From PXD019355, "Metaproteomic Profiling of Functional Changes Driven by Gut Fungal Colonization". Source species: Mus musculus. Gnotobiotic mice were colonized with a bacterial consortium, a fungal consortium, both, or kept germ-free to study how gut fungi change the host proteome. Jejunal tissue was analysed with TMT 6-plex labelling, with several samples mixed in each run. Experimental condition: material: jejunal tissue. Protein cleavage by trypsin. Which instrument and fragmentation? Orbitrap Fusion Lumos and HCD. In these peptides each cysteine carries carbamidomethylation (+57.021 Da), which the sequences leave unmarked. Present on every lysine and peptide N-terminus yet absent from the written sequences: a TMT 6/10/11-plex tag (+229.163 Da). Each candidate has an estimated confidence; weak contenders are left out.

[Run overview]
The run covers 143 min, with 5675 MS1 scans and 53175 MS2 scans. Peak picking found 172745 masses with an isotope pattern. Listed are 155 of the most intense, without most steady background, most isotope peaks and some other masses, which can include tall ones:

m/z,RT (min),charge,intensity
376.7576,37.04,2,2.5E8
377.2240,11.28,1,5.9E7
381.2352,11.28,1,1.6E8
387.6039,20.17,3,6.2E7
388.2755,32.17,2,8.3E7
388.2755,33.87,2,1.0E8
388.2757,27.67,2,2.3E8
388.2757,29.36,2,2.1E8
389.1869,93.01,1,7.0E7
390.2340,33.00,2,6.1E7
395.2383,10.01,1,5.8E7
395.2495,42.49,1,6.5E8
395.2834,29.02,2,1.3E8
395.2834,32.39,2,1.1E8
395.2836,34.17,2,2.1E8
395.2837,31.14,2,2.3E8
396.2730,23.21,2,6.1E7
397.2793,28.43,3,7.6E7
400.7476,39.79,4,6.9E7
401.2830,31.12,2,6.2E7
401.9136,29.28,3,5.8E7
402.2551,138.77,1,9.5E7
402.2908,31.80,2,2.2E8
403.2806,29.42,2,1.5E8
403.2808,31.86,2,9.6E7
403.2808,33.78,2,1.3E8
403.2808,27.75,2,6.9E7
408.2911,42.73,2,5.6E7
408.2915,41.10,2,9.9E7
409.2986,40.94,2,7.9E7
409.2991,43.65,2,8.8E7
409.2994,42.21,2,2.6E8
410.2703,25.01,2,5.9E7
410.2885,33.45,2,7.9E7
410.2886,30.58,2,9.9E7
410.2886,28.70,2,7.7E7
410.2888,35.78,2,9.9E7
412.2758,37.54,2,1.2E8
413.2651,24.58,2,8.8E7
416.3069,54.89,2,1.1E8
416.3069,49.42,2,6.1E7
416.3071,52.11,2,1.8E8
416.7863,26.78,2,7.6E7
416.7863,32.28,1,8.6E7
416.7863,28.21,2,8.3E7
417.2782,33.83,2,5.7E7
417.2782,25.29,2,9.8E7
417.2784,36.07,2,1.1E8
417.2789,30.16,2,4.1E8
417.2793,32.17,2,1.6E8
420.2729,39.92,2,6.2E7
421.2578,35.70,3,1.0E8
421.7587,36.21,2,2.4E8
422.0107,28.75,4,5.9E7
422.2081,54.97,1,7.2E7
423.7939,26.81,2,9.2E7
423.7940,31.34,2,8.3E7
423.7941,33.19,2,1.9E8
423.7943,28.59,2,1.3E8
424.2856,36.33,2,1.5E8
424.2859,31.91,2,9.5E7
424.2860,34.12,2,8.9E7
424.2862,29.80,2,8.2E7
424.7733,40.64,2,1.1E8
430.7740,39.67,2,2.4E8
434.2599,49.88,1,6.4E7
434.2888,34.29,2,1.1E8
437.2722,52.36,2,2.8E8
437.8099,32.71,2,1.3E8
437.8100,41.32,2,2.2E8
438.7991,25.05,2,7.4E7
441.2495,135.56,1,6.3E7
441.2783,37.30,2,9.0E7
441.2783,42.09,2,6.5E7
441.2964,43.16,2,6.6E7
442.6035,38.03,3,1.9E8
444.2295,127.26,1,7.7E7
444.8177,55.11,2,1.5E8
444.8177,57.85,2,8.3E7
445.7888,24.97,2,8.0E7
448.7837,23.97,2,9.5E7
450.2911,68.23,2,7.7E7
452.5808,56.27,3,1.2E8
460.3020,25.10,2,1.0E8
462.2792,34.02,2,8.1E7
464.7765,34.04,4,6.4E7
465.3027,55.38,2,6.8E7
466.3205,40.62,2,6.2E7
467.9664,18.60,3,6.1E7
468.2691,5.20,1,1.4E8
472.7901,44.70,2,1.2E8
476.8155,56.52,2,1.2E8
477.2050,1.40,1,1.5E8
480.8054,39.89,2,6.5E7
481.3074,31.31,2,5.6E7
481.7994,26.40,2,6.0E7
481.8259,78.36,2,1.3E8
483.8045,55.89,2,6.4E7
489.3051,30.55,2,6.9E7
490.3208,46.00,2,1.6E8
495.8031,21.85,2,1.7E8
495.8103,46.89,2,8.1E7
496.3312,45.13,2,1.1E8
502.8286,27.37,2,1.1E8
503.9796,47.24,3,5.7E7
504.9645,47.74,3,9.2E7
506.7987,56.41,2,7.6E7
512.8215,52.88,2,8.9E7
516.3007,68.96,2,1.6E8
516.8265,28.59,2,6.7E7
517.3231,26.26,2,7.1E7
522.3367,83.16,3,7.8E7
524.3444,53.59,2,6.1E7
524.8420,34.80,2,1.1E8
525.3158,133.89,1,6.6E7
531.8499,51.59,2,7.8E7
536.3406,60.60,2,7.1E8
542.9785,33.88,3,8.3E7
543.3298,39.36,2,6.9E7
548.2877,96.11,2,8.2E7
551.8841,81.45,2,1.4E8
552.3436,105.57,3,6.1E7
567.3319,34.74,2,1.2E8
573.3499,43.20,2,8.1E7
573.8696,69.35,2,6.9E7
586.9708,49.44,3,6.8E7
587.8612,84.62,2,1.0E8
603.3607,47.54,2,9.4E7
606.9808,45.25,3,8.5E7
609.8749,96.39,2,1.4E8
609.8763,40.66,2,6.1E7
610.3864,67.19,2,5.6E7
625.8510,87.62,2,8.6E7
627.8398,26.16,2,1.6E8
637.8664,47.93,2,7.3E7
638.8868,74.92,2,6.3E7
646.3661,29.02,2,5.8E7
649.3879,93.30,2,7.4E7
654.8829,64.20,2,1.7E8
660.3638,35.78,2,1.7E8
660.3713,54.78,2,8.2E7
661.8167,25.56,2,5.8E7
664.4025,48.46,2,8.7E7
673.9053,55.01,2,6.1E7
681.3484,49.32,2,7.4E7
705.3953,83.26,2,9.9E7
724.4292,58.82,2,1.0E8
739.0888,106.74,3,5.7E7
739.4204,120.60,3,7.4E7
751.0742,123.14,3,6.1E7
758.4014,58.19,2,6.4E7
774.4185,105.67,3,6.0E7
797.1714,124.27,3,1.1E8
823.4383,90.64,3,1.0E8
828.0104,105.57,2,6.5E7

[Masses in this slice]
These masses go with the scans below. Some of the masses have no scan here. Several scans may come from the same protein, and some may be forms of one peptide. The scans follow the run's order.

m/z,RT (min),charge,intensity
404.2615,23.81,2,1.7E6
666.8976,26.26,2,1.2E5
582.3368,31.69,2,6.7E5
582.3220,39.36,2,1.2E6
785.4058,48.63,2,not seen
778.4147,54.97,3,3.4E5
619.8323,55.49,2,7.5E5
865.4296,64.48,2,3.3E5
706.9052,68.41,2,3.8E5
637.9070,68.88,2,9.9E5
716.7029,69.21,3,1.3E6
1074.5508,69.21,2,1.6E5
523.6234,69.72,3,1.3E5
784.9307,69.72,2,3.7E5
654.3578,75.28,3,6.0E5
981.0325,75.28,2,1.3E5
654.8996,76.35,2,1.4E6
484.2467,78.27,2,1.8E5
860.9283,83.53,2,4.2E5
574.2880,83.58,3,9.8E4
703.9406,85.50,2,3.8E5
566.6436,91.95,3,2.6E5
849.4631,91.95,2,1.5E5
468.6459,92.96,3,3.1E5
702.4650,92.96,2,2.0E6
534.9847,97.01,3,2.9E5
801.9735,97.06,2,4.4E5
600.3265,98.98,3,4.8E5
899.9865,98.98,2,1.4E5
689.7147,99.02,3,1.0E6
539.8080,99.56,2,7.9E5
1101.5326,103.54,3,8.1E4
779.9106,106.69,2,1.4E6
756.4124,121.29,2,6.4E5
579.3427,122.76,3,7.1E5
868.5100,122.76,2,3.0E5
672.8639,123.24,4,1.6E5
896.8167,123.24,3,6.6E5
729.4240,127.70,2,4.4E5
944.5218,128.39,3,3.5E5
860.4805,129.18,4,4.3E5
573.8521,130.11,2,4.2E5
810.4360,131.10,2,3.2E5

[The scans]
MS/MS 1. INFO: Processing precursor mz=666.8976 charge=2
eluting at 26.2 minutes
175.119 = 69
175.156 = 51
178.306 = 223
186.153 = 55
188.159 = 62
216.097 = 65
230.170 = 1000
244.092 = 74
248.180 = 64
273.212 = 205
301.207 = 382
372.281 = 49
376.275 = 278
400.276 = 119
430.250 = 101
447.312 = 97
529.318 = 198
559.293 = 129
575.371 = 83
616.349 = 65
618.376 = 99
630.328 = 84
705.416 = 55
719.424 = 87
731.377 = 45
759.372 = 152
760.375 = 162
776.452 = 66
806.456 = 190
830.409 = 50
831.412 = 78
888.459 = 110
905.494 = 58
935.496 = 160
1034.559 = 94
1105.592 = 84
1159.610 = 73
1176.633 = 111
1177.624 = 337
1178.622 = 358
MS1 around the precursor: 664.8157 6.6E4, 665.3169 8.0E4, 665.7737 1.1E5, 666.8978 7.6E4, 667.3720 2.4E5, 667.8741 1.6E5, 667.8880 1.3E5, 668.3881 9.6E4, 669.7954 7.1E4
Interpreted peaks: 376.28 is y1 | 575.37 is y3 | 301.21 is b1 | 400.28 is b2 | 273.21 is a1 | 372.28 is a2 | 230.17 is intact tag
Candidate sequences:
  AVTGAEAQK	high

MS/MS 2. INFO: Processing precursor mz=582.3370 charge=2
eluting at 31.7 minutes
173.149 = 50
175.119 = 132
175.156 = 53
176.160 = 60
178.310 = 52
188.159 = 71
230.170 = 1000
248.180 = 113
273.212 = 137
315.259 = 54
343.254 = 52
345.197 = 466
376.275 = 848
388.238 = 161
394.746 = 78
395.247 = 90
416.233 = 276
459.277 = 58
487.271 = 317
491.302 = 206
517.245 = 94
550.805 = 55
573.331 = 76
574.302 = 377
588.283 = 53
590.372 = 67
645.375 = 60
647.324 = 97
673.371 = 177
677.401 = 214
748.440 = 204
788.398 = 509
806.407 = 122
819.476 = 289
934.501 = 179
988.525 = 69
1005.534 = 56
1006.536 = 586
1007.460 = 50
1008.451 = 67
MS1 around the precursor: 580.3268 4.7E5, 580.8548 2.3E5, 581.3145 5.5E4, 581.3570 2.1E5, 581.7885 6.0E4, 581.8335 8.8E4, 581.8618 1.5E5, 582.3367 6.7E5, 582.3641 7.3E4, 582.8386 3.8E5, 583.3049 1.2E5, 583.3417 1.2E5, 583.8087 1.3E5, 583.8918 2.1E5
Interpreted peaks: 376.28 is y1 | 491.30 is y2 | 590.37 is y3 | 677.40 is y4 | 748.44 is y5 | 819.48 is y6 | 345.20 is b1 | 416.23 is b2 | 487.27 is b3 | 574.30 is b4 | 673.37 is b5 | 788.40 is b6 | 388.24 is a2 | 459.28 is a3 | 645.38 is a5 | 573.33 is prec-H2O²⁺ | 230.17 is intact tag
Candidate sequences:
  DAASVDK	very high

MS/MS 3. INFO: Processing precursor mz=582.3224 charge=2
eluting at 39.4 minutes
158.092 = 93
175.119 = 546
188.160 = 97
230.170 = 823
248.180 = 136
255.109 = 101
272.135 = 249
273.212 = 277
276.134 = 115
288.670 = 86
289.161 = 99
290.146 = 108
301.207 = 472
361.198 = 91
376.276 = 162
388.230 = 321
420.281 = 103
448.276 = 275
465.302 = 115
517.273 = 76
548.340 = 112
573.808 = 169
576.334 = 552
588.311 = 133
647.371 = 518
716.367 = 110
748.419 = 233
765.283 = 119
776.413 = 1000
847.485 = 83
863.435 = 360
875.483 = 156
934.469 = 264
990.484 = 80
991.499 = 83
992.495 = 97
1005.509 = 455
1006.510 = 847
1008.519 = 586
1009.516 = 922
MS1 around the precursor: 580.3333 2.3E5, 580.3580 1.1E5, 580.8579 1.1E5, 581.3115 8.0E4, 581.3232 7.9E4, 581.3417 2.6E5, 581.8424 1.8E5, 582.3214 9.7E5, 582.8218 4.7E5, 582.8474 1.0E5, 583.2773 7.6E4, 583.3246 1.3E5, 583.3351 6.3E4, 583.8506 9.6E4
Interpreted peaks: 175.12 is y1 | 289.16 is y2 | 388.23 is y3 | 517.27 is y4 | 588.31 is y5 | 716.37 is y6 | 863.44 is y7 | 301.21 is b1 | 448.28 is b2 | 576.33 is b3 | 647.37 is b4 | 776.41 is b5 | 875.48 is b6 | 158.09 is y1-NH3 | 272.14 is y2-NH3 | 273.21 is a1 | 420.28 is a2 | 548.34 is a3 | 748.42 is a5 | 847.49 is a6 | 573.81 is prec-NH3²⁺ | 276.13 is int. FQ | 230.17 is intact tag
Candidate sequences:
  AFQAEVNR	very high

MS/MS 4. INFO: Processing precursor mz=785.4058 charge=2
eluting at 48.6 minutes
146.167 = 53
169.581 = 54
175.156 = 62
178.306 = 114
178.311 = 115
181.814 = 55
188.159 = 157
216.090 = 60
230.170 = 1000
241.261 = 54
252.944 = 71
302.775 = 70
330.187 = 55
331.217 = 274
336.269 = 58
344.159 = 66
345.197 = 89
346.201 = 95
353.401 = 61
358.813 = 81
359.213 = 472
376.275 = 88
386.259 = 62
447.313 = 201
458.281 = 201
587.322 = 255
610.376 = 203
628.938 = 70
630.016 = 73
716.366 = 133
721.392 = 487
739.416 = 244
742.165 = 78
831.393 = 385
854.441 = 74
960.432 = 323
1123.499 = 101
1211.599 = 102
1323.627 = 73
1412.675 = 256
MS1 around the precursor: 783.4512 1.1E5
Interpreted peaks: 447.31 is y2 | 610.38 is y3 | 739.42 is y4 | 854.44 is y5 | 1211.60 is y8 | 359.21 is b1 | 458.28 is b2 | 587.32 is b3 | 716.37 is b4 | 831.39 is b5 | 960.43 is b6 | 1123.50 is b7 | 331.22 is a1 | 230.17 is intact tag
Candidate sequences:
  EVEEDEYKA	very high

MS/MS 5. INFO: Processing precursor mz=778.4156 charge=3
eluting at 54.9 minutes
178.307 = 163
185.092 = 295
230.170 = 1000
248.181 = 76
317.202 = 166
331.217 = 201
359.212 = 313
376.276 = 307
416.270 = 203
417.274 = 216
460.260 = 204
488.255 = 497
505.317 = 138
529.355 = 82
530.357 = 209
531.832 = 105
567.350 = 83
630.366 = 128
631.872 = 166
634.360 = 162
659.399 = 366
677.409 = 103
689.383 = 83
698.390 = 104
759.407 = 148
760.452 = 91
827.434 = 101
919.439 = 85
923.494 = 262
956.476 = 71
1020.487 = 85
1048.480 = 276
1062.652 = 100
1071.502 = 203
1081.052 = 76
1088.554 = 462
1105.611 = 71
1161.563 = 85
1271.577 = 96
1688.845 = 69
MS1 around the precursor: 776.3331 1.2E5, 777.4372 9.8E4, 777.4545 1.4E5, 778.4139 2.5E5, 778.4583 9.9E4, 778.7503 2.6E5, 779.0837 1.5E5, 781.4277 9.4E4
Interpreted peaks: 376.28 is y1 | 505.32 is y2 | 634.36 is y3 | 1062.65 is y5 | 531.83 is y5²⁺ | 567.35 is y6²⁺ | 631.87 is y7²⁺ | 689.38 is y8²⁺ | 923.49 is y12²⁺ | 359.21 is b1 | 488.26 is b2 | 698.39 is b4 | 827.43 is b5 | 956.48 is b6 | 1071.50 is b7 | 1271.58 is b9 | 331.22 is a1 | 460.26 is a2 | 230.17 is intact tag
Candidate sequences:
  EEPLEEDEAAKEEK	very high

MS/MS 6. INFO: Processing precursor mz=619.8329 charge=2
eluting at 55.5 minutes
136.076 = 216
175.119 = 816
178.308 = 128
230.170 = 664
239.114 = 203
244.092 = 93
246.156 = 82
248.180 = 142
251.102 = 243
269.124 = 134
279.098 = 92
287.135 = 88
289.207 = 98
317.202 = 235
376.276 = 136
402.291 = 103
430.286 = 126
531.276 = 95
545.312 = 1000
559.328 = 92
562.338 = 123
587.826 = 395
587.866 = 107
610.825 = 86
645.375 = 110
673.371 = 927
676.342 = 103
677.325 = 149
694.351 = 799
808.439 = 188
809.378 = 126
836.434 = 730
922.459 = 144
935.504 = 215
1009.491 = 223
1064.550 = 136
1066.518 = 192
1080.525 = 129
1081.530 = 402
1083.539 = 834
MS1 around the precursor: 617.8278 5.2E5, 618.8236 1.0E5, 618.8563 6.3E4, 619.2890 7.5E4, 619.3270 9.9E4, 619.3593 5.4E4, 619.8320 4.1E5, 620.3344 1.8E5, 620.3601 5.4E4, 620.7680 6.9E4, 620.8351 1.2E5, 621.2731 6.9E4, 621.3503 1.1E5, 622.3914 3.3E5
Interpreted peaks: 175.12 is y1 | 694.35 is y5 | 809.38 is y6 | 922.46 is y7 | 317.20 is b1 | 430.29 is b2 | 545.31 is b3 | 673.37 is b4 | 836.43 is b5 | 935.50 is b6 | 1064.55 is b7 | 287.14 is y2-NH3 | 676.34 is y5-H2O | 677.33 is y5-NH3 | 289.21 is a1 | 402.29 is a2 | 645.38 is a4 | 808.44 is a5 | 610.83 is prec-H2O²⁺ | 244.09 is int. DQ | 136.08 is immonium Y | 230.17 is intact tag
Candidate sequences:
  SLDQYVER	very high

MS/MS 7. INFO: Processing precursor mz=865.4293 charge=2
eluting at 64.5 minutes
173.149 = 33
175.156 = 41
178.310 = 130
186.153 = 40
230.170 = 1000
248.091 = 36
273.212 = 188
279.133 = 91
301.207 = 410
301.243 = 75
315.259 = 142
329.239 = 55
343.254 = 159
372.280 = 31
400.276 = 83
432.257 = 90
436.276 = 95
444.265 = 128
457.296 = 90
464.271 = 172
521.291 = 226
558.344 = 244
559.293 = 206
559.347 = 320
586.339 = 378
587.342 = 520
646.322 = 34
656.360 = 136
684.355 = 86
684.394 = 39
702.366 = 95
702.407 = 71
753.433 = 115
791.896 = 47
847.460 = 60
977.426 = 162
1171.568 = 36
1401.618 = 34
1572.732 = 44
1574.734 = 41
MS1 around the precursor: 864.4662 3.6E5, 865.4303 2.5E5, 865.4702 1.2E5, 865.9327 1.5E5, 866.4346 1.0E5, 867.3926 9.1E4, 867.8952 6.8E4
Interpreted peaks: 753.43 is y4 | 1171.57 is y8 | 1401.62 is y10 | 329.24 is b1 | 444.27 is b2 | 559.29 is b3 | 646.32 is b4 | 977.43 is b7 | 301.24 is a1 | 230.17 is intact tag
Candidate sequences:
  VDDSSEDKTEF	moderate

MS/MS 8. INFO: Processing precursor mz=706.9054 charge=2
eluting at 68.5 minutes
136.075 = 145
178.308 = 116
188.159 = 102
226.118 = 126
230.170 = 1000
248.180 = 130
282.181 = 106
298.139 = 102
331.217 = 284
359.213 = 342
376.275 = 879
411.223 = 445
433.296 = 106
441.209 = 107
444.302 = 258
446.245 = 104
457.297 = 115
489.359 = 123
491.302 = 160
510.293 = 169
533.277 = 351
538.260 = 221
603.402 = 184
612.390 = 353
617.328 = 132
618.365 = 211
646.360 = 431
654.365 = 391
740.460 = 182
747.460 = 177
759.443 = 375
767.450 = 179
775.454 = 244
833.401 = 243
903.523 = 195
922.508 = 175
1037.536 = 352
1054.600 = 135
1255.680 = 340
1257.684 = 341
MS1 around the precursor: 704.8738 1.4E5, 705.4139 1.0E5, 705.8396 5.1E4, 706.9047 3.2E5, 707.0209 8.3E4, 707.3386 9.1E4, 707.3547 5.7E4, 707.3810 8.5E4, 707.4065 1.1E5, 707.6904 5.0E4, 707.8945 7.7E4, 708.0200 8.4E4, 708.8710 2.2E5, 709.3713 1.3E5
Interpreted peaks: 376.28 is y1 | 491.30 is y2 | 654.37 is y3 | 767.45 is y4 | 1054.60 is y7 | 359.21 is b1 | 446.25 is b2 | 533.28 is b3 | 646.36 is b4 | 759.44 is b5 | 922.51 is b6 | 1037.54 is b7 | 331.22 is a1 | 618.37 is a4 | 136.08 is immonium Y | 230.17 is intact tag
Candidate sequences:
  ESSLLYDK	very high

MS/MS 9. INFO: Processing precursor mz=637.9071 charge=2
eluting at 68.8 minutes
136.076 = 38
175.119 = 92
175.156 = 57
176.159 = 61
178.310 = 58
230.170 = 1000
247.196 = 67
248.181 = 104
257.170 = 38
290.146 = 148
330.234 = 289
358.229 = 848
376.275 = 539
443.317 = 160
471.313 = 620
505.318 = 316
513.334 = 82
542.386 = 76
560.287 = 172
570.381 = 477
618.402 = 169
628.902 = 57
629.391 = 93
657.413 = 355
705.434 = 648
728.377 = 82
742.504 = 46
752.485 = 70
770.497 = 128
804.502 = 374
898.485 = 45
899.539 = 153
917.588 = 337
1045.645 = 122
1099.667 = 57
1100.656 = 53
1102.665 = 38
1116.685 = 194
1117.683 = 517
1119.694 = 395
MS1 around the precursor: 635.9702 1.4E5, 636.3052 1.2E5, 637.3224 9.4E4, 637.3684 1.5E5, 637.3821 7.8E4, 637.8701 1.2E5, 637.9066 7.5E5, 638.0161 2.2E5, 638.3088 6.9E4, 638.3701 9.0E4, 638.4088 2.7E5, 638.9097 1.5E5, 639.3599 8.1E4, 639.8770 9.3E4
Interpreted peaks: 376.28 is y1 | 505.32 is y2 | 618.40 is y3 | 705.43 is y4 | 804.50 is y5 | 917.59 is y6 | 358.23 is b1 | 471.31 is b2 | 570.38 is b3 | 657.41 is b4 | 770.50 is b5 | 899.54 is b6 | 752.49 is b5-H2O | 330.23 is a1 | 443.32 is a2 | 542.39 is a3 | 742.50 is a5 | 628.90 is prec-H2O²⁺ | 629.39 is prec-NH3²⁺ | 230.17 is intact tag
Candidate sequences:
  QLVSIEK	very high

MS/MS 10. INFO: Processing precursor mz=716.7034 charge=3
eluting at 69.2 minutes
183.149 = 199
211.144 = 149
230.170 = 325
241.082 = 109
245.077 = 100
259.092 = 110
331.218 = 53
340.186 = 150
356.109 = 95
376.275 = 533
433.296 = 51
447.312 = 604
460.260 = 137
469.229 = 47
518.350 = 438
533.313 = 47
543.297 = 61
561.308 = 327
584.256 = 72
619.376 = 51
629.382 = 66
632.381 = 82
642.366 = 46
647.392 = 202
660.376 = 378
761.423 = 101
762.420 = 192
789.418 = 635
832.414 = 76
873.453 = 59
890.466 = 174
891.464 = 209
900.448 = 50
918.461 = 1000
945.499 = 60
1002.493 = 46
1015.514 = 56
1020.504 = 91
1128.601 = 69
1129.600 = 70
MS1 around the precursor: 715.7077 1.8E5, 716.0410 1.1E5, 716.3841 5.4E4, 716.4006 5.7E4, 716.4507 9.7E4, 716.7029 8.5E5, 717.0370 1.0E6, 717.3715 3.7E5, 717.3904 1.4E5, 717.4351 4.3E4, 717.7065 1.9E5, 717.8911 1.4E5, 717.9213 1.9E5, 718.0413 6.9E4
Interpreted peaks: 376.28 is y1 | 447.31 is y2 | 518.35 is y3 | 647.39 is y4 | 762.42 is y5 | 891.46 is y6 | 1020.50 is y7 | 331.22 is b1 | 460.26 is b2 | 561.31 is b3 | 660.38 is b4 | 789.42 is b5 | 918.46 is b6 | 1015.51 is b7 | 1128.60 is b8 | 629.38 is y4-H2O | 873.45 is y6-H2O | 1002.49 is y7-H2O | 543.30 is b3-H2O | 642.37 is b4-H2O | 900.45 is b6-H2O | 533.31 is a3 | 632.38 is a4 | 761.42 is a5 | 890.47 is a6 | 183.15 is int. PL-CO | 211.14 is int. PL | 241.08 is int. EE-H2O | 245.08 is int. ED | 259.09 is int. EE | 340.19 is int. EPL | 469.23 is int. EEPL | 584.26 is int. PLEED | 230.17 is intact tag | 1129.60 is b8 isotope
Candidate sequences:
  TETVEEPLEEDEAAK	very high

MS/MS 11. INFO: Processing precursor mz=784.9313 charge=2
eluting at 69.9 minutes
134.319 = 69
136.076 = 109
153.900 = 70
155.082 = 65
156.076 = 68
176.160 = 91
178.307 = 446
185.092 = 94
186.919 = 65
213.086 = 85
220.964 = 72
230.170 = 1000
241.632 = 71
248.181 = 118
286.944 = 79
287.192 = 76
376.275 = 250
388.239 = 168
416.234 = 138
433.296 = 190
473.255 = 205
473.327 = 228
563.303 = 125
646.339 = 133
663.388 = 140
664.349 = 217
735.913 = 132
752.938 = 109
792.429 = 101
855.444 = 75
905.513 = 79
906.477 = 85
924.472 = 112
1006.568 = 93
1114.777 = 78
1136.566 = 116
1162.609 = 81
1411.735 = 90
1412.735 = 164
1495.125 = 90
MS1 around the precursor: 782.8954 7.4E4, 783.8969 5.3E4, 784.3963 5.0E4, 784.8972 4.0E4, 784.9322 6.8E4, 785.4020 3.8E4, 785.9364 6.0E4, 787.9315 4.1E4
Interpreted peaks: 376.28 is y1 | 433.30 is y2 | 663.39 is y4 | 792.43 is y5 | 905.51 is y6 | 1006.57 is y7 | 287.19 is b1 | 416.23 is b2 | 563.30 is b3 | 664.35 is b4 | 906.48 is b6 | 1136.57 is b8 | 646.34 is b4-H2O | 388.24 is a2 | 230.17 is intact tag
Candidate sequences:
  GEFTIETEGK	very high

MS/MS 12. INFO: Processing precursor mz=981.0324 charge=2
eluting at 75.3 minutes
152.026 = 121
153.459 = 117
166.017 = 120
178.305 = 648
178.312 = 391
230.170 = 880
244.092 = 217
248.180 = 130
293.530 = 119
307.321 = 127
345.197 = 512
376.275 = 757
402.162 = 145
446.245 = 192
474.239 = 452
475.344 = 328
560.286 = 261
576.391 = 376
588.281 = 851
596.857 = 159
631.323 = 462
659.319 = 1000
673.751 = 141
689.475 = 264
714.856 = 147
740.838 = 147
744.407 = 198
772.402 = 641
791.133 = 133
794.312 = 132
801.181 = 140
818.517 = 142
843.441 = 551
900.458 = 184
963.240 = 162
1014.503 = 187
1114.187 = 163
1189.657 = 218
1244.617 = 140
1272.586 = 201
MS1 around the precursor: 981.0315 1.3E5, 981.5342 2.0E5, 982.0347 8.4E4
Interpreted peaks: 376.28 is y1 | 475.34 is y2 | 576.39 is y3 | 689.48 is y4 | 818.52 is y5 | 1189.66 is y9 | 345.20 is b1 | 474.24 is b2 | 588.28 is b3 | 659.32 is b4 | 772.40 is b5 | 843.44 is b6 | 900.46 is b7 | 1014.50 is b8 | 1272.59 is b10 | 446.25 is a2 | 560.29 is a3 | 631.32 is a4 | 744.41 is a5 | 244.09 is int. EN | 230.17 is intact tag
Candidate sequences:
  DENALAGNEELTVK	very high

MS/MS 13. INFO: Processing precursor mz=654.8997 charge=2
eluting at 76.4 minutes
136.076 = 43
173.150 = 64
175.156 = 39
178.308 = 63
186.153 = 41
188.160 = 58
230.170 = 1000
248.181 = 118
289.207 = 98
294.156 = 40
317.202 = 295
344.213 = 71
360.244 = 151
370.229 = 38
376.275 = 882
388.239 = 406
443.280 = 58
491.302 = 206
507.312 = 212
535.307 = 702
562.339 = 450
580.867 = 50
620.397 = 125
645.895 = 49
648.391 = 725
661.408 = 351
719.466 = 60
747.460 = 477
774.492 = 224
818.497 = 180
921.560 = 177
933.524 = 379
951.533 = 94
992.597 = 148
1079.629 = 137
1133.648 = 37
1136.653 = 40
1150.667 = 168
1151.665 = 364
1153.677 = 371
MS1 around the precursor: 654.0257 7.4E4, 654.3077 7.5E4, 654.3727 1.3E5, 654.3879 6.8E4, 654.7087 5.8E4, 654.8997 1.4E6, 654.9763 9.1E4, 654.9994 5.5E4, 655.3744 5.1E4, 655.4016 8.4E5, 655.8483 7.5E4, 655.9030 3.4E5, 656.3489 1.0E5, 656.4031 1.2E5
Interpreted peaks: 376.28 is y1 | 491.30 is y2 | 562.34 is y3 | 661.41 is y4 | 774.49 is y5 | 921.56 is y6 | 992.60 is y7 | 317.20 is b1 | 388.24 is b2 | 535.31 is b3 | 648.39 is b4 | 747.46 is b5 | 818.50 is b6 | 933.52 is b7 | 370.23 is b2-H2O | 289.21 is a1 | 360.24 is a2 | 507.31 is a3 | 620.40 is a4 | 719.47 is a5 | 645.90 is prec-H2O²⁺ | 230.17 is intact tag
Candidate sequences:
  SAFLVADK	very high

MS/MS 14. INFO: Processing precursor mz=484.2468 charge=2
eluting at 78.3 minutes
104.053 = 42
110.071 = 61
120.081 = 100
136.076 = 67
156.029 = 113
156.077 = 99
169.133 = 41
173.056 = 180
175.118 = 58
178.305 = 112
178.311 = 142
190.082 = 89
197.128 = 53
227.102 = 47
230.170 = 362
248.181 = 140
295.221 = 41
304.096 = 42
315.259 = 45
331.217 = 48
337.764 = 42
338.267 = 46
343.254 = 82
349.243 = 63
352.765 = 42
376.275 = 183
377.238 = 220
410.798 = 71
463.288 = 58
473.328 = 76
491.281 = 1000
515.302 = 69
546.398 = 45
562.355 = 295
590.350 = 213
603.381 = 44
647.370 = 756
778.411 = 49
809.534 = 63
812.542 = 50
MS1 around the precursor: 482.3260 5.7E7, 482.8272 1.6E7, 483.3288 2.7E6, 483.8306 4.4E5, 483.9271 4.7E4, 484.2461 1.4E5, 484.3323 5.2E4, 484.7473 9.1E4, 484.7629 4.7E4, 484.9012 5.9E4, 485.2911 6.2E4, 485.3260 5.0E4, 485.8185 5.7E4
Interpreted peaks: 190.08 is y2 | 377.24 is b1 | 491.28 is b2 | 590.35 is b3 | 647.37 is b4 | 778.41 is b5 | 173.06 is y2-NH3 | 304.10 is y3-NH3 | 349.24 is a1 | 463.29 is a2 | 562.36 is a3 | 104.05 is immonium M | 120.08 is immonium F | 230.17 is intact tag
Candidate sequences:
  FNVGMNG	high

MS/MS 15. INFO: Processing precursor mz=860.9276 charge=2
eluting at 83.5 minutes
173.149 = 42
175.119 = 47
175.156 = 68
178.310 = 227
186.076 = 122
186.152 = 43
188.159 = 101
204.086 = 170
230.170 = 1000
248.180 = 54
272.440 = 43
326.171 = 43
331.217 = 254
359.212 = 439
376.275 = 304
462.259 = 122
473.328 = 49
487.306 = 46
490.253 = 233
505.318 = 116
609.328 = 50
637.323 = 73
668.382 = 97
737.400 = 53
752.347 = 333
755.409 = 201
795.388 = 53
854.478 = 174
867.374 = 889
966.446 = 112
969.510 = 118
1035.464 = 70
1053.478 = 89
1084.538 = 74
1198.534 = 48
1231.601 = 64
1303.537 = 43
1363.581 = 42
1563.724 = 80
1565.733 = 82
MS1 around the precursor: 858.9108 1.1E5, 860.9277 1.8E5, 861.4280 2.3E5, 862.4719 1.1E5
Interpreted peaks: 376.28 is y1 | 505.32 is y2 | 668.38 is y3 | 755.41 is y4 | 854.48 is y5 | 969.51 is y6 | 1084.54 is y7 | 1231.60 is y8 | 359.21 is b1 | 490.25 is b2 | 637.32 is b3 | 752.35 is b4 | 867.37 is b5 | 966.45 is b6 | 1053.48 is b7 | 487.31 is y2-H2O | 737.40 is y4-H2O | 1035.46 is b7-H2O | 1198.53 is b8-H2O | 331.22 is a1 | 462.26 is a2 | 609.33 is a3 | 230.17 is intact tag
Candidate sequences:
  EMFDDVSYEK	very high

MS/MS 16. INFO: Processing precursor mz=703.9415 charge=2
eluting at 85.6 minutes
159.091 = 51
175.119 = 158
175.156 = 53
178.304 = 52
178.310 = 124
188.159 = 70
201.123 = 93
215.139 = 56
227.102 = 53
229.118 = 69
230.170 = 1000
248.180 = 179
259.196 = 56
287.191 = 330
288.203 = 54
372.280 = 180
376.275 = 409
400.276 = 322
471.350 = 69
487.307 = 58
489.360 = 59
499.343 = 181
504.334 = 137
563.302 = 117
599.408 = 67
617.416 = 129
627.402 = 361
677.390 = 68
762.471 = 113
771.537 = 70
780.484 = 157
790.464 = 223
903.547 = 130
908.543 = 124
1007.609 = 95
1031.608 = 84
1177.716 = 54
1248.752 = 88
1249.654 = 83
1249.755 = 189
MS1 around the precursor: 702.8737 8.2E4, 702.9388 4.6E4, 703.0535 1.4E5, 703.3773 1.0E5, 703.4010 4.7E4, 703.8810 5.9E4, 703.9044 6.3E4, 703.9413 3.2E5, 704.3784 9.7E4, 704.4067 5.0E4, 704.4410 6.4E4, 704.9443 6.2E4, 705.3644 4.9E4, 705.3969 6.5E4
Interpreted peaks: 376.28 is y1 | 504.33 is y2 | 617.42 is y3 | 780.48 is y4 | 908.54 is y5 | 1007.61 is y6 | 287.19 is b1 | 400.28 is b2 | 499.34 is b3 | 627.40 is b4 | 790.46 is b5 | 903.55 is b6 | 1031.61 is b7 | 487.31 is y2-NH3 | 599.41 is y3-H2O | 762.47 is y4-H2O | 259.20 is a1 | 372.28 is a2 | 471.35 is a3 | 230.17 is intact tag
Candidate sequences:
  GIVQYLQK	very high

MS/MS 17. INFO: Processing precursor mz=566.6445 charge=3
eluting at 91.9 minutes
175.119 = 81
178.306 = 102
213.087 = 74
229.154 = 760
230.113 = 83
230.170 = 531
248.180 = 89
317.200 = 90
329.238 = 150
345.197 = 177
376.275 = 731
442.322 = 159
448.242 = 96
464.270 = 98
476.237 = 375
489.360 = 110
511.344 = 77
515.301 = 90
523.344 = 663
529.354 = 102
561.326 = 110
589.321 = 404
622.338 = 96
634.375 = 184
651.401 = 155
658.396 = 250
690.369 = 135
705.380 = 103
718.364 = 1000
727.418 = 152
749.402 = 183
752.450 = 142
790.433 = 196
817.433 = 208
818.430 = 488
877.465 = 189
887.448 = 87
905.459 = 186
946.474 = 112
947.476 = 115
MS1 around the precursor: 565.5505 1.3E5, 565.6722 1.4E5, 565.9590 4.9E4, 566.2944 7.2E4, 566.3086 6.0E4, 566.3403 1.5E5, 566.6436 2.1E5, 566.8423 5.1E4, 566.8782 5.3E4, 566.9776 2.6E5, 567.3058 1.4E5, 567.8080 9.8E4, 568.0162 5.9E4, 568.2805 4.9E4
Interpreted peaks: 376.28 is y1 | 523.34 is y2 | 651.40 is y3 | 752.45 is y4 | 345.20 is b1 | 476.24 is b2 | 589.32 is b3 | 718.36 is b4 | 817.43 is b5 | 946.47 is b6 | 634.38 is y3-NH3 | 317.20 is a1 | 448.24 is a2 | 561.33 is a3 | 690.37 is a4 | 230.11 is int. TQ | 230.17 is intact tag | 947.48 is b6 isotope
Candidate sequences:
  DMIEVETQFK	very high

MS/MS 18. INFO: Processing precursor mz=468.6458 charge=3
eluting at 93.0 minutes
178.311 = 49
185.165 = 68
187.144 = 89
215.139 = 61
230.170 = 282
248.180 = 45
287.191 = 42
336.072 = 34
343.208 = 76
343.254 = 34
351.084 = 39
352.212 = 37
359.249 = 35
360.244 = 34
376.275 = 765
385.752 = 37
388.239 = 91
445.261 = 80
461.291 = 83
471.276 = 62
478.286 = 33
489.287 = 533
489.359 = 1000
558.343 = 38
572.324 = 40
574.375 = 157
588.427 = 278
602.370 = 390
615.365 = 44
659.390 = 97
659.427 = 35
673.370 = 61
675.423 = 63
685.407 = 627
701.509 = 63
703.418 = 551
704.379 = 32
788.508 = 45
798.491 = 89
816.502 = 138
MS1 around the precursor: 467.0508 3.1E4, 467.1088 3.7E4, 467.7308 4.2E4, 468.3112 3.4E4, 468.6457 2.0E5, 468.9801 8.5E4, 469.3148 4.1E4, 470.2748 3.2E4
Interpreted peaks: 376.28 is y1 | 489.36 is y2 | 588.43 is y3 | 701.51 is y4 | 287.19 is b1 | 388.24 is b2 | 489.29 is b3 | 602.37 is b4 | 703.42 is b5 | 816.50 is b6 | 359.25 is y1-NH3 | 471.28 is b3-H2O | 685.41 is b5-H2O | 798.49 is b6-H2O | 360.24 is a2 | 461.29 is a3 | 574.38 is a4 | 675.42 is a5 | 788.51 is a6 | 187.14 is int. TI-CO | 215.14 is int. TI | 230.17 is intact tag
Candidate sequences:
  GTTITLVLK	very high

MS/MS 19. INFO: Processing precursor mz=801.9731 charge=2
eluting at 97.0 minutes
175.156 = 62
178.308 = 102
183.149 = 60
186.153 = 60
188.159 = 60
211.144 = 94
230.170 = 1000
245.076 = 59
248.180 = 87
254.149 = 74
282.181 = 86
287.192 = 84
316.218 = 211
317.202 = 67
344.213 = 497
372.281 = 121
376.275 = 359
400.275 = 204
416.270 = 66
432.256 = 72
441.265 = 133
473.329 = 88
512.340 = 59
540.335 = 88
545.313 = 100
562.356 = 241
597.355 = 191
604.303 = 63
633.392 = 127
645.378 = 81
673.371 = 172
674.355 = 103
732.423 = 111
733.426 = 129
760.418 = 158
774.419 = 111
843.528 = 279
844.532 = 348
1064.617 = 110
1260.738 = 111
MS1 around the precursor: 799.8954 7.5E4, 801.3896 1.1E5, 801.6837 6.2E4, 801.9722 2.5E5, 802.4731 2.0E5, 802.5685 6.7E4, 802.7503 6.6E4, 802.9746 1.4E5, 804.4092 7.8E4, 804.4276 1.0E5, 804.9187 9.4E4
Interpreted peaks: 376.28 is y1 | 562.36 is y2 | 633.39 is y3 | 843.53 is y5 | 344.21 is b1 | 441.27 is b2 | 540.34 is b3 | 597.36 is b4 | 760.42 is b5 | 316.22 is a1 | 512.34 is a3 | 732.42 is a5 | 254.15 is int. PVG | 282.18 is int. PLA | 230.17 is intact tag
Candidate sequences:
  NPVGYPLAWK	very high

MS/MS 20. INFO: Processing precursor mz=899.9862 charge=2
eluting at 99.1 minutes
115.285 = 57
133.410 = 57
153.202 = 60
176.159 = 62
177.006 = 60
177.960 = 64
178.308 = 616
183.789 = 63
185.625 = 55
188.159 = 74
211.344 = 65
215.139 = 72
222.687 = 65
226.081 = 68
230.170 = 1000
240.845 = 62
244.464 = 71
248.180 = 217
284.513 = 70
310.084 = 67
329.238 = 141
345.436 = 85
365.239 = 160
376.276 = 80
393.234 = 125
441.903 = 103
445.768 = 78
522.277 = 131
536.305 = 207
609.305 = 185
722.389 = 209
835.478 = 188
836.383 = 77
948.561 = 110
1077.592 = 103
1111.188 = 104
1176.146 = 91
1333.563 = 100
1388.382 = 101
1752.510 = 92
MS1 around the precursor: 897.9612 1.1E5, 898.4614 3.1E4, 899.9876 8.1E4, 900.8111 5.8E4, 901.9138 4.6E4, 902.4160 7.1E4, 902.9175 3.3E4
Interpreted peaks: 376.28 is y1 | 536.31 is y2 | 393.23 is b1 | 522.28 is b2 | 609.31 is b3 | 722.39 is b4 | 835.48 is b5 | 948.56 is b6 | 1077.59 is b7 | 365.24 is a1 | 230.17 is intact tag
Candidate sequences:
  YESLLLEADCK	very high

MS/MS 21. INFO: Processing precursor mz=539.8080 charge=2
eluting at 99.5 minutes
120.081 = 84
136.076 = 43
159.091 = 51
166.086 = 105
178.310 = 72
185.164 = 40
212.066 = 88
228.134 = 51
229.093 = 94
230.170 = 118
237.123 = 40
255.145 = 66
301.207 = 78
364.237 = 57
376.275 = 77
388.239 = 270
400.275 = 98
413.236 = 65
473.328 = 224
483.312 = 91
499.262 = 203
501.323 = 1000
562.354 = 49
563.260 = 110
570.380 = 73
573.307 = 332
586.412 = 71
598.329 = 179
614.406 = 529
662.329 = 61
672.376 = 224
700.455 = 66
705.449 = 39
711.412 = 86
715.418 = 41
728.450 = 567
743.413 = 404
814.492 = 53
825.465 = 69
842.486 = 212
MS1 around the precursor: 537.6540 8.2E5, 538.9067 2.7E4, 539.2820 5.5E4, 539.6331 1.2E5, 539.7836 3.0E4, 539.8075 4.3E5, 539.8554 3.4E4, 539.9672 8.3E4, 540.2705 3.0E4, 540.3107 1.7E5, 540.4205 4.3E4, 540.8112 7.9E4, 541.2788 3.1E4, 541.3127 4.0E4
Interpreted peaks: 166.09 is y1 | 237.12 is y2 | 301.21 is b1 | 388.24 is b2 | 501.32 is b3 | 614.41 is b4 | 728.45 is b5 | 842.49 is b6 | 483.31 is b3-H2O | 825.47 is b6-NH3 | 473.33 is a3 | 586.41 is a4 | 700.46 is a5 | 814.49 is a6 | 228.13 is int. IN | 229.09 is int. NN | 120.08 is immonium F | 230.17 is intact tag
Candidate sequences:
  ASLINNAF	very high

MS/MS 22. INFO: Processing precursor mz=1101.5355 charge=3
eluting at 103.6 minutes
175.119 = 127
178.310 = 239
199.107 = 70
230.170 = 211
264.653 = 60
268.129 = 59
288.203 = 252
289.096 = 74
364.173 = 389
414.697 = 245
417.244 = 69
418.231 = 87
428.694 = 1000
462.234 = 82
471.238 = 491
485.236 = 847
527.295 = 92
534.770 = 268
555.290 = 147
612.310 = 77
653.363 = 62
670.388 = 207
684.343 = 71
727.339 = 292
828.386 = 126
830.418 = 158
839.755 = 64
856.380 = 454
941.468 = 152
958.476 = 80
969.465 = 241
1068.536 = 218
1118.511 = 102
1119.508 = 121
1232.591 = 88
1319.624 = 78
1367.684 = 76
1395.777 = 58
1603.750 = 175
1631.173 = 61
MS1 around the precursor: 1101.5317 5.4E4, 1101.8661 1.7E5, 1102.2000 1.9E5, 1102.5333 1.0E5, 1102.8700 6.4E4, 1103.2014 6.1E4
Interpreted peaks: 175.12 is y1 | 288.20 is y2 | 417.24 is y3 | 670.39 is y6 | 830.42 is y7 | 958.48 is y8 | 1118.51 is y9 | 1603.75 is y14 | 418.23 is b2 | 555.29 is b3 | 612.31 is b4 | 727.34 is b5 | 364.17 is b5²⁺ | 856.38 is b6 | 428.69 is b6²⁺ | 969.47 is b7 | 485.24 is b7²⁺ | 1068.54 is b8 | 534.77 is b8²⁺ | 1367.68 is b11 | 684.34 is b11²⁺ | 653.36 is y6-NH3 | 527.30 is a3 | 828.39 is a6 | 941.47 is a7 | 199.11 is int. PT | 289.10 is int. CQ | 230.17 is intact tag | 1119.51 is y9 isotope
Candidate sequences:
  MGHGDEIVLADANFPTSSICQCGPVEIR	very high

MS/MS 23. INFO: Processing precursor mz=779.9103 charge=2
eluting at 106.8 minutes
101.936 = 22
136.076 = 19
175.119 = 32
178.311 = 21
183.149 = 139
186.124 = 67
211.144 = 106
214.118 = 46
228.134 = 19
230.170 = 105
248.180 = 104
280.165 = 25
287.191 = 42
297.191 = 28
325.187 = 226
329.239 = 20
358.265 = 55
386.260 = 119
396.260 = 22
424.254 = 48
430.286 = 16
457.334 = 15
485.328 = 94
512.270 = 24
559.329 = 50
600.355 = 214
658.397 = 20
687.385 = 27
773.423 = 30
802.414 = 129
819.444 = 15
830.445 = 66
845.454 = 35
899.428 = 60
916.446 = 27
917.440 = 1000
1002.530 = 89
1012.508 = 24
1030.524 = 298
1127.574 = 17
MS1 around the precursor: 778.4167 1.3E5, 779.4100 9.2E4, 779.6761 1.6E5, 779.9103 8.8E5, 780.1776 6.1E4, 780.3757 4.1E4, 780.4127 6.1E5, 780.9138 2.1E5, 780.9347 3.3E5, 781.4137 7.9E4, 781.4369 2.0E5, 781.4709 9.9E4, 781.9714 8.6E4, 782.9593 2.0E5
Interpreted peaks: 287.19 is b1 | 386.26 is b2 | 485.33 is b3 | 600.36 is b4 | 687.39 is b5 | 802.41 is b6 | 917.44 is b7 | 1030.52 is b8 | 1127.57 is b9 | 512.27 is y5-NH3 | 899.43 is b7-H2O | 1012.51 is b8-H2O | 358.27 is a2 | 457.33 is a3 | 1002.53 is a8 | 183.15 is int. LP-CO | 186.12 is int. NV-CO | 211.14 is int. LP | 214.12 is int. NV | 228.13 is int. LN | 325.19 is int. PLN | 424.25 is int. PLNV | 230.17 is intact tag
Candidate sequences:
  GVVDSDDLPLNVS	very high

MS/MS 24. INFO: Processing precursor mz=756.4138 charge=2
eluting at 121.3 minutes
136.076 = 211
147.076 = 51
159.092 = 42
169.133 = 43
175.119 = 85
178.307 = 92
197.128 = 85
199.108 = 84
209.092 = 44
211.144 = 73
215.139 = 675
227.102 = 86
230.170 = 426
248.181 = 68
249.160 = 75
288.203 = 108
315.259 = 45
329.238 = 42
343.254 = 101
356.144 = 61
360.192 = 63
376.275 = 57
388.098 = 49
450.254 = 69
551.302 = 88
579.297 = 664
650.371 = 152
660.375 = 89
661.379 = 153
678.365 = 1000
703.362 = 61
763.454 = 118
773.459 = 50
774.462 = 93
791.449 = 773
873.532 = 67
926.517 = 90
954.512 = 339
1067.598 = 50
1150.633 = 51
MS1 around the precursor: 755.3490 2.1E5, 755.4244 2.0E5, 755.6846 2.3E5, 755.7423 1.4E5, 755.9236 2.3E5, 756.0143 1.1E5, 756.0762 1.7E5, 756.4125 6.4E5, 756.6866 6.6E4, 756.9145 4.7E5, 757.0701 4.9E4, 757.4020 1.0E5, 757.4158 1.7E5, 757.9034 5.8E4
Interpreted peaks: 215.14 is y2 | 450.25 is b2 | 579.30 is b3 | 678.37 is b4 | 791.45 is b5 | 954.51 is b6 | 1067.60 is b7 | 197.13 is y2-H2O | 703.36 is y6-H2O | 1150.63 is b8-H2O | 551.30 is a3 | 650.37 is a4 | 763.45 is a5 | 926.52 is a6 | 199.11 is int. EP-CO | 209.09 is int. EP-H2O | 227.10 is int. EP | 136.08 is immonium Y | 230.17 is intact tag
Candidate sequences:
  GYEVIYLTEPV	very high

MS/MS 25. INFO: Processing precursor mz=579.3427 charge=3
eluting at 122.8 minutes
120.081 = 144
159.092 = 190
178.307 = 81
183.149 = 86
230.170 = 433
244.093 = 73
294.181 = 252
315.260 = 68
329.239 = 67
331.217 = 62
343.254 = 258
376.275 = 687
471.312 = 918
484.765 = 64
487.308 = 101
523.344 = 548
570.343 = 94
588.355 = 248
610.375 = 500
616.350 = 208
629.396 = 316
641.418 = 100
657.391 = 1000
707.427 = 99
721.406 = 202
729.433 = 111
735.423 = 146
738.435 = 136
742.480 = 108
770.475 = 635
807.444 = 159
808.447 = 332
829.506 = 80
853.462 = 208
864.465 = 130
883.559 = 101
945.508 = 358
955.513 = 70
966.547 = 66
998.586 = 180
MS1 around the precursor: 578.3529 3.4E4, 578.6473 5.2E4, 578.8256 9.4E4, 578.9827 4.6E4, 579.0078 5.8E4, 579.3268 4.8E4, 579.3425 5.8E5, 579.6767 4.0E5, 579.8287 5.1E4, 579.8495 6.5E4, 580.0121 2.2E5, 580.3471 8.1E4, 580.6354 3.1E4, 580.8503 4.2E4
Interpreted peaks: 376.28 is y1 | 523.34 is y2 | 610.38 is y3 | 738.44 is y4 | 853.46 is y5 | 966.55 is y6 | 343.25 is b1 | 471.31 is b2 | 657.39 is b3 | 770.48 is b4 | 883.56 is b5 | 998.59 is b6 | 721.41 is y4-NH3 | 315.26 is a1 | 629.40 is a3 | 742.48 is a4 | 244.09 is int. DQ | 120.08 is immonium F | 159.09 is immonium W | 230.17 is intact tag
Candidate sequences:
  LQWLLDQSFK	very high

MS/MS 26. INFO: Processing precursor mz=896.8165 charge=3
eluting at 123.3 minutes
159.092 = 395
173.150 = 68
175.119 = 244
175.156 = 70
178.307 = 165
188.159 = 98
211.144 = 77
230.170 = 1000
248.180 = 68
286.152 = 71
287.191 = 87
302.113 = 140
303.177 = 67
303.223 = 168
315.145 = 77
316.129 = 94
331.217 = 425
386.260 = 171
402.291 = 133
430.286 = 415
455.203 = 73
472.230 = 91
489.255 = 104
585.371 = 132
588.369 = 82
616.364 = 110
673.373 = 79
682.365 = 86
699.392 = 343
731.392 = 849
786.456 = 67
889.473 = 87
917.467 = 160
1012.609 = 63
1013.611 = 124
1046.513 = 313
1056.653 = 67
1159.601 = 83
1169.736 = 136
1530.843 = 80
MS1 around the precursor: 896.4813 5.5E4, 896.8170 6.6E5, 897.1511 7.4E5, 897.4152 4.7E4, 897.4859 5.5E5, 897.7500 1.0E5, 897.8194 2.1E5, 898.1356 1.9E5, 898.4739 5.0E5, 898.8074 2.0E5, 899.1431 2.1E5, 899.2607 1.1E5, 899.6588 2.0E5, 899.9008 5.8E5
Interpreted peaks: 175.12 is y1 | 303.18 is y2 | 489.26 is y3 | 699.39 is y5 | 1056.65 is y6 | 1169.74 is y7 | 585.37 is y7²⁺ | 331.22 is b1 | 430.29 is b2 | 616.36 is b3 | 731.39 is b4 | 917.47 is b5 | 1046.51 is b6 | 1159.60 is b7 | 286.15 is y2-NH3 | 472.23 is y3-NH3 | 682.37 is y5-NH3 | 303.22 is a1 | 402.29 is a2 | 588.37 is a3 | 889.47 is a5 | 211.14 is int. PI | 302.11 is int. WD | 315.15 is int. WQ | 316.13 is int. WE | 159.09 is immonium W | 230.17 is intact tag
Candidate sequences:
  TVWDWELMNDIKPIWQR	very high

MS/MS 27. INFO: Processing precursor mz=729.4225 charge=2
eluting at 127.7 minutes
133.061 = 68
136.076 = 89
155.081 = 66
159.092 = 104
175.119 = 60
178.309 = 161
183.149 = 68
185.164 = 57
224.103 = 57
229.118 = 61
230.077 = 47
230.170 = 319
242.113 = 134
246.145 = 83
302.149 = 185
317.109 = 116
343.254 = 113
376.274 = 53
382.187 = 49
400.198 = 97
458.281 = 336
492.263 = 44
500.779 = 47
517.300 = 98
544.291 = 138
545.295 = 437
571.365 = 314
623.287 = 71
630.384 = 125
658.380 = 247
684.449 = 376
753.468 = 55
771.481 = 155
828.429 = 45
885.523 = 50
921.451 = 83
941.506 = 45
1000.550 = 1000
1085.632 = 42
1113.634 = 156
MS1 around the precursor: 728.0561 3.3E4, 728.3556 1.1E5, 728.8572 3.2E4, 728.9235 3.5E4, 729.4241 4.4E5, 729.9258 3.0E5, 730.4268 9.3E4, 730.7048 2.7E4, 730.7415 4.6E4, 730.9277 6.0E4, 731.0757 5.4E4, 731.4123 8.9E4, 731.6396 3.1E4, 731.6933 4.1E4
Interpreted peaks: 133.06 is y1 | 246.15 is y2 | 343.25 is b1 | 458.28 is b2 | 571.37 is b3 | 684.45 is b4 | 771.48 is b5 | 885.52 is b6 | 1000.55 is b7 | 1113.63 is b8 | 229.12 is y2-NH3 | 753.47 is b5-H2O | 1085.63 is a8 | 230.08 is int. ND | 317.11 is int. SND | 230.17 is intact tag
Candidate sequences:
  LDILSNDLVIN	very high

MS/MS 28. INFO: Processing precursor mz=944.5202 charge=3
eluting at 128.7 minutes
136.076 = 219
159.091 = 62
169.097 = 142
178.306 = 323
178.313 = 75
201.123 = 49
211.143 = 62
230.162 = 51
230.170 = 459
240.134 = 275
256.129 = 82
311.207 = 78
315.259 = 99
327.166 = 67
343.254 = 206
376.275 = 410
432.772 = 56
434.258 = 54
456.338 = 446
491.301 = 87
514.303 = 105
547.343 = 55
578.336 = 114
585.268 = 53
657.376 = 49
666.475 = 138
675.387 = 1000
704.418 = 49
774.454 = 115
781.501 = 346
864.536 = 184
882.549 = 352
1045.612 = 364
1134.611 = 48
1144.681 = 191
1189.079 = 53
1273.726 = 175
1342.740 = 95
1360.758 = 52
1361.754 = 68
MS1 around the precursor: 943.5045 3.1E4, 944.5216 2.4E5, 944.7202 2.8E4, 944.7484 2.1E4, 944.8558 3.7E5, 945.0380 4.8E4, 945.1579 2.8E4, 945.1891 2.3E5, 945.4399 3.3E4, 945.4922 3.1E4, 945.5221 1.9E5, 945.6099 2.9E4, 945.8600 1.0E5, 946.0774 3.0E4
Interpreted peaks: 376.28 is y1 | 491.30 is y2 | 578.34 is y3 | 675.39 is y4 | 774.45 is y5 | 343.25 is b1 | 456.34 is b2 | 666.48 is b4 | 781.50 is b5 | 882.55 is b6 | 1045.61 is b7 | 1144.68 is b8 | 1273.73 is b9 | 1360.76 is b10 | 657.38 is y4-H2O | 864.54 is b6-H2O | 1342.74 is b10-H2O | 315.26 is a1 | 169.10 is int. PA | 211.14 is int. LP | 240.13 is int. PAA | 256.13 is int. SPA | 327.17 is int. SPAA | 585.27 is int. PAAVMD | 136.08 is immonium Y | 230.17 is intact tag | 1361.75 is b10 isotope
Candidate sequences:
  LLPLDTYVESPAAVMDLVPSDK	very high

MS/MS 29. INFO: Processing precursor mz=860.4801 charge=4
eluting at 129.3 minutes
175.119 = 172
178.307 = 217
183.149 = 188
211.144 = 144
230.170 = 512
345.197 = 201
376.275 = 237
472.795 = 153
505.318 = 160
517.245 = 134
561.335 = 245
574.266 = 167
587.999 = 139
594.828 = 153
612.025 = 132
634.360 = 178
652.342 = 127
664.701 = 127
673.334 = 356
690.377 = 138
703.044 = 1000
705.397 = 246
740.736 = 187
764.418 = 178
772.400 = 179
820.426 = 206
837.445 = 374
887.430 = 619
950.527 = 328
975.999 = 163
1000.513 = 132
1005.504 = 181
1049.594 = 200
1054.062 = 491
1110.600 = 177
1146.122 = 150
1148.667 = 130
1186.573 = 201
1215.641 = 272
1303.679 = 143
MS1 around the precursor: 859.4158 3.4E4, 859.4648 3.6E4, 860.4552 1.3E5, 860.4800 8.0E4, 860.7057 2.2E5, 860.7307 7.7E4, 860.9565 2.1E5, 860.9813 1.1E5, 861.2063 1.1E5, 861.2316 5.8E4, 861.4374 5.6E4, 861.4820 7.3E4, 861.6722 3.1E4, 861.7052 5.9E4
Interpreted peaks: 175.12 is y1 | 561.34 is y5 | 690.38 is y6 | 837.45 is y7 | 950.53 is y8 | 1049.59 is y9 | 1148.67 is y10 | 472.80 is b4²⁺ | 594.83 is b6²⁺ | 1303.68 is b7 | 652.34 is b7²⁺ | 588.00 is b9³⁺ | 664.70 is b11³⁺ | 1054.06 is b12²⁺ | 703.04 is b12³⁺ | 1110.60 is b13²⁺ | 740.74 is b13³⁺ | 1146.12 is b14²⁺ | 764.42 is b14³⁺ | 820.43 is y7-NH3 | 230.17 is intact tag
Candidate sequences:
  IKEDEDDKTVMDLAVVLFETATLR	very high

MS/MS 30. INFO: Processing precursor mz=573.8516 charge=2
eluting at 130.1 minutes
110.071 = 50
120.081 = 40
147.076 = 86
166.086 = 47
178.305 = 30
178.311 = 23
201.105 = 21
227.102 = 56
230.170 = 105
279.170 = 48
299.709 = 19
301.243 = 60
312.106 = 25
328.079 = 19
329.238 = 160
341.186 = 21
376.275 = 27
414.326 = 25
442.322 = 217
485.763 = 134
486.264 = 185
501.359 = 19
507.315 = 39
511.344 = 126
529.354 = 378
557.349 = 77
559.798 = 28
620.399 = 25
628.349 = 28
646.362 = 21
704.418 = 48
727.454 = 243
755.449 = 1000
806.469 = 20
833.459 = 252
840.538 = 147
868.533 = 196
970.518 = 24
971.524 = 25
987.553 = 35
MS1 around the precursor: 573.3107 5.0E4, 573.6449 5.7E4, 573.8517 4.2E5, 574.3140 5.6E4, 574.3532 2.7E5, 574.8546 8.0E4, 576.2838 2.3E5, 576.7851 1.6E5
Interpreted peaks: 166.09 is y1 | 279.17 is y2 | 329.24 is b1 | 442.32 is b2 | 529.35 is b3 | 755.45 is b5 | 868.53 is b6 | 511.34 is b3-H2O | 301.24 is a1 | 414.33 is a2 | 501.36 is a3 | 727.45 is a5 | 840.54 is a6 | 227.10 is int. PE | 120.08 is immonium F | 230.17 is intact tag
Candidate sequences:
  VLSPELLF	very high

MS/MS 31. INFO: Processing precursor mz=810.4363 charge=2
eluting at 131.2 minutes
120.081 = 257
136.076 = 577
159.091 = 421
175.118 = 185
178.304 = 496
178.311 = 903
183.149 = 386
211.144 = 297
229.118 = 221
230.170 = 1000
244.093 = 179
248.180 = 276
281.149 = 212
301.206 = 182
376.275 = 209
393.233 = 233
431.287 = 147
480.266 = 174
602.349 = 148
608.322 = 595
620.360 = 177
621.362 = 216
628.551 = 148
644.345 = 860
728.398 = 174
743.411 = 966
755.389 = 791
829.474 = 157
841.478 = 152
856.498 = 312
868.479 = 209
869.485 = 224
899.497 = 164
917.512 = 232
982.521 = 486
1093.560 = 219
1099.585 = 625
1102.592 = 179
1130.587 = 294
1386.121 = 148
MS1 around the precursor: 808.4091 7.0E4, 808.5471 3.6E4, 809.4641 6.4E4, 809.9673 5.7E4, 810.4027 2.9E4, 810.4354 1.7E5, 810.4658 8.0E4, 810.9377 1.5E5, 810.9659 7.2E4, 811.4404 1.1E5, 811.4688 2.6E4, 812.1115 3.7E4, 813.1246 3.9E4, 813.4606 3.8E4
Interpreted peaks: 281.15 is y2 | 393.23 is b1 | 480.27 is b2 | 608.32 is b3 | 755.39 is b4 | 868.48 is b5 | 982.52 is b6 | 120.08 is immonium F | 136.08 is immonium Y | 230.17 is intact tag | 869.49 is b5 isotope
Candidate sequences:
  YSQFINFPIYV	very high

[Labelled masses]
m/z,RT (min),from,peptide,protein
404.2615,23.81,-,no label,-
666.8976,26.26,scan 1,AVTGAEAQK,Aars1
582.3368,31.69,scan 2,DAASVDK,Hnrnpdl
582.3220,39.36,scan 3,AFQAEVNR,Hsp90b1
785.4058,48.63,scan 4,EVEEDEYKA,Hsp90b1
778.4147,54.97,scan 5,EEPLEEDEAAKEEK,Hsp90b1
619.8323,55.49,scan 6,SLDQYVER,Hsp90b1
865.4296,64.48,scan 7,VDDSSEDKTEF (uncertain),"Aars1, if the peptide is right"
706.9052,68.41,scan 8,ESSLLYDK,Erap1
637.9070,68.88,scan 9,QLVSIEK,Erap1
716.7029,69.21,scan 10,TETVEEPLEEDEAAK,Hsp90b1
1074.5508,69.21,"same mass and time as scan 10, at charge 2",TETVEEPLEEDEAAK,Hsp90b1
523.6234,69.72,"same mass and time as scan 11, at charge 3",GEFTIETEGK,Gars1
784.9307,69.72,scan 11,GEFTIETEGK,Gars1
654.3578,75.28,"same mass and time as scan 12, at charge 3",DENALAGNEELTVK,Hsp90b1
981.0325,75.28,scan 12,DENALAGNEELTVK,Hsp90b1
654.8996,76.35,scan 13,SAFLVADK,Hsp90b1
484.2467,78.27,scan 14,FNVGMNG,Erap1
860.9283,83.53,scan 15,EMFDDVSYEK,Erap1
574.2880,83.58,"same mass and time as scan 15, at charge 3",EMFDDVSYEK,Erap1
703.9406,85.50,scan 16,GIVQYLQK,Erap1
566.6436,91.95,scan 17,DMIEVETQFK,Erap1
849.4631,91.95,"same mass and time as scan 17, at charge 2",DMIEVETQFK,Erap1
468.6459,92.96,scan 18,GTTITLVLK,Hsp90b1
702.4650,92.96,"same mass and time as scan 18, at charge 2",GTTITLVLK,Hsp90b1
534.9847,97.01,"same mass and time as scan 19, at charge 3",NPVGYPLAWK,Erap1
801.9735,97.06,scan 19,NPVGYPLAWK,Erap1
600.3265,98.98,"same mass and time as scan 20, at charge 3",YESLLLEADCK,Fuom
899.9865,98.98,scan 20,YESLLLEADCK,Fuom
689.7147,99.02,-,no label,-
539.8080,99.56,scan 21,ASLINNAF,Erap1
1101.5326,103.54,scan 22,MGHGDEIVLADANFPTSSICQCGPVEIR,Fuom
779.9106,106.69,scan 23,GVVDSDDLPLNVS,Hsp90b1
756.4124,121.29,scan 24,GYEVIYLTEPV,Hsp90b1
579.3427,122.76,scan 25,LQWLLDQSFK,Erap1
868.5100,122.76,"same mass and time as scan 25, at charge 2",LQWLLDQSFK,Erap1
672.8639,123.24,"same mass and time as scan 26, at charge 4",TVWDWELMNDIKPIWQR,Hsp90b1
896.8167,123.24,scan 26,TVWDWELMNDIKPIWQR,Hsp90b1
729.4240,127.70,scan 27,LDILSNDLVIN,Fbp1
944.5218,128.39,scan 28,LLPLDTYVESPAAVMDLVPSDK,Fuom
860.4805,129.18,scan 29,IKEDEDDKTVMDLAVVLFETATLR,Hsp90b1
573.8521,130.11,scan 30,VLSPELLF,Fuom
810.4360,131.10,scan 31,YSQFINFPIYV,Hsp90b1

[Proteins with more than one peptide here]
- Scans 3, 4, 5, 6, 10, 12, 13, 18, 23, 24, 26, 29 and 31: 13 peptides of Endoplasmin (Hsp90b1, P08113). These scans cover residues 77-84, 122-135, 201-208, 244-252, 271-281, 286-303, 329-345, 349-357, 435-447, 523-530, 562-572 and 701-724 of its 802 residues.
- Scans 8, 9, 14, 15, 16, 17, 19, 21 and 25: 9 peptides of Endoplasmic reticulum aminopeptidase 1 (Erap1, Q9EQH2). These scans cover residues 318-325, 420-429, 449-456, 589-595, 626-640, 680-689, 803-812 and 831-840 of its 930 residues.
- Scans 20, 22, 28 and 30: 4 peptides of Fucose mutarotase (Fuom, Q8R2K1). These scans cover residues 10-17, 22-49, 65-86 and 98-108 of its 153 residues.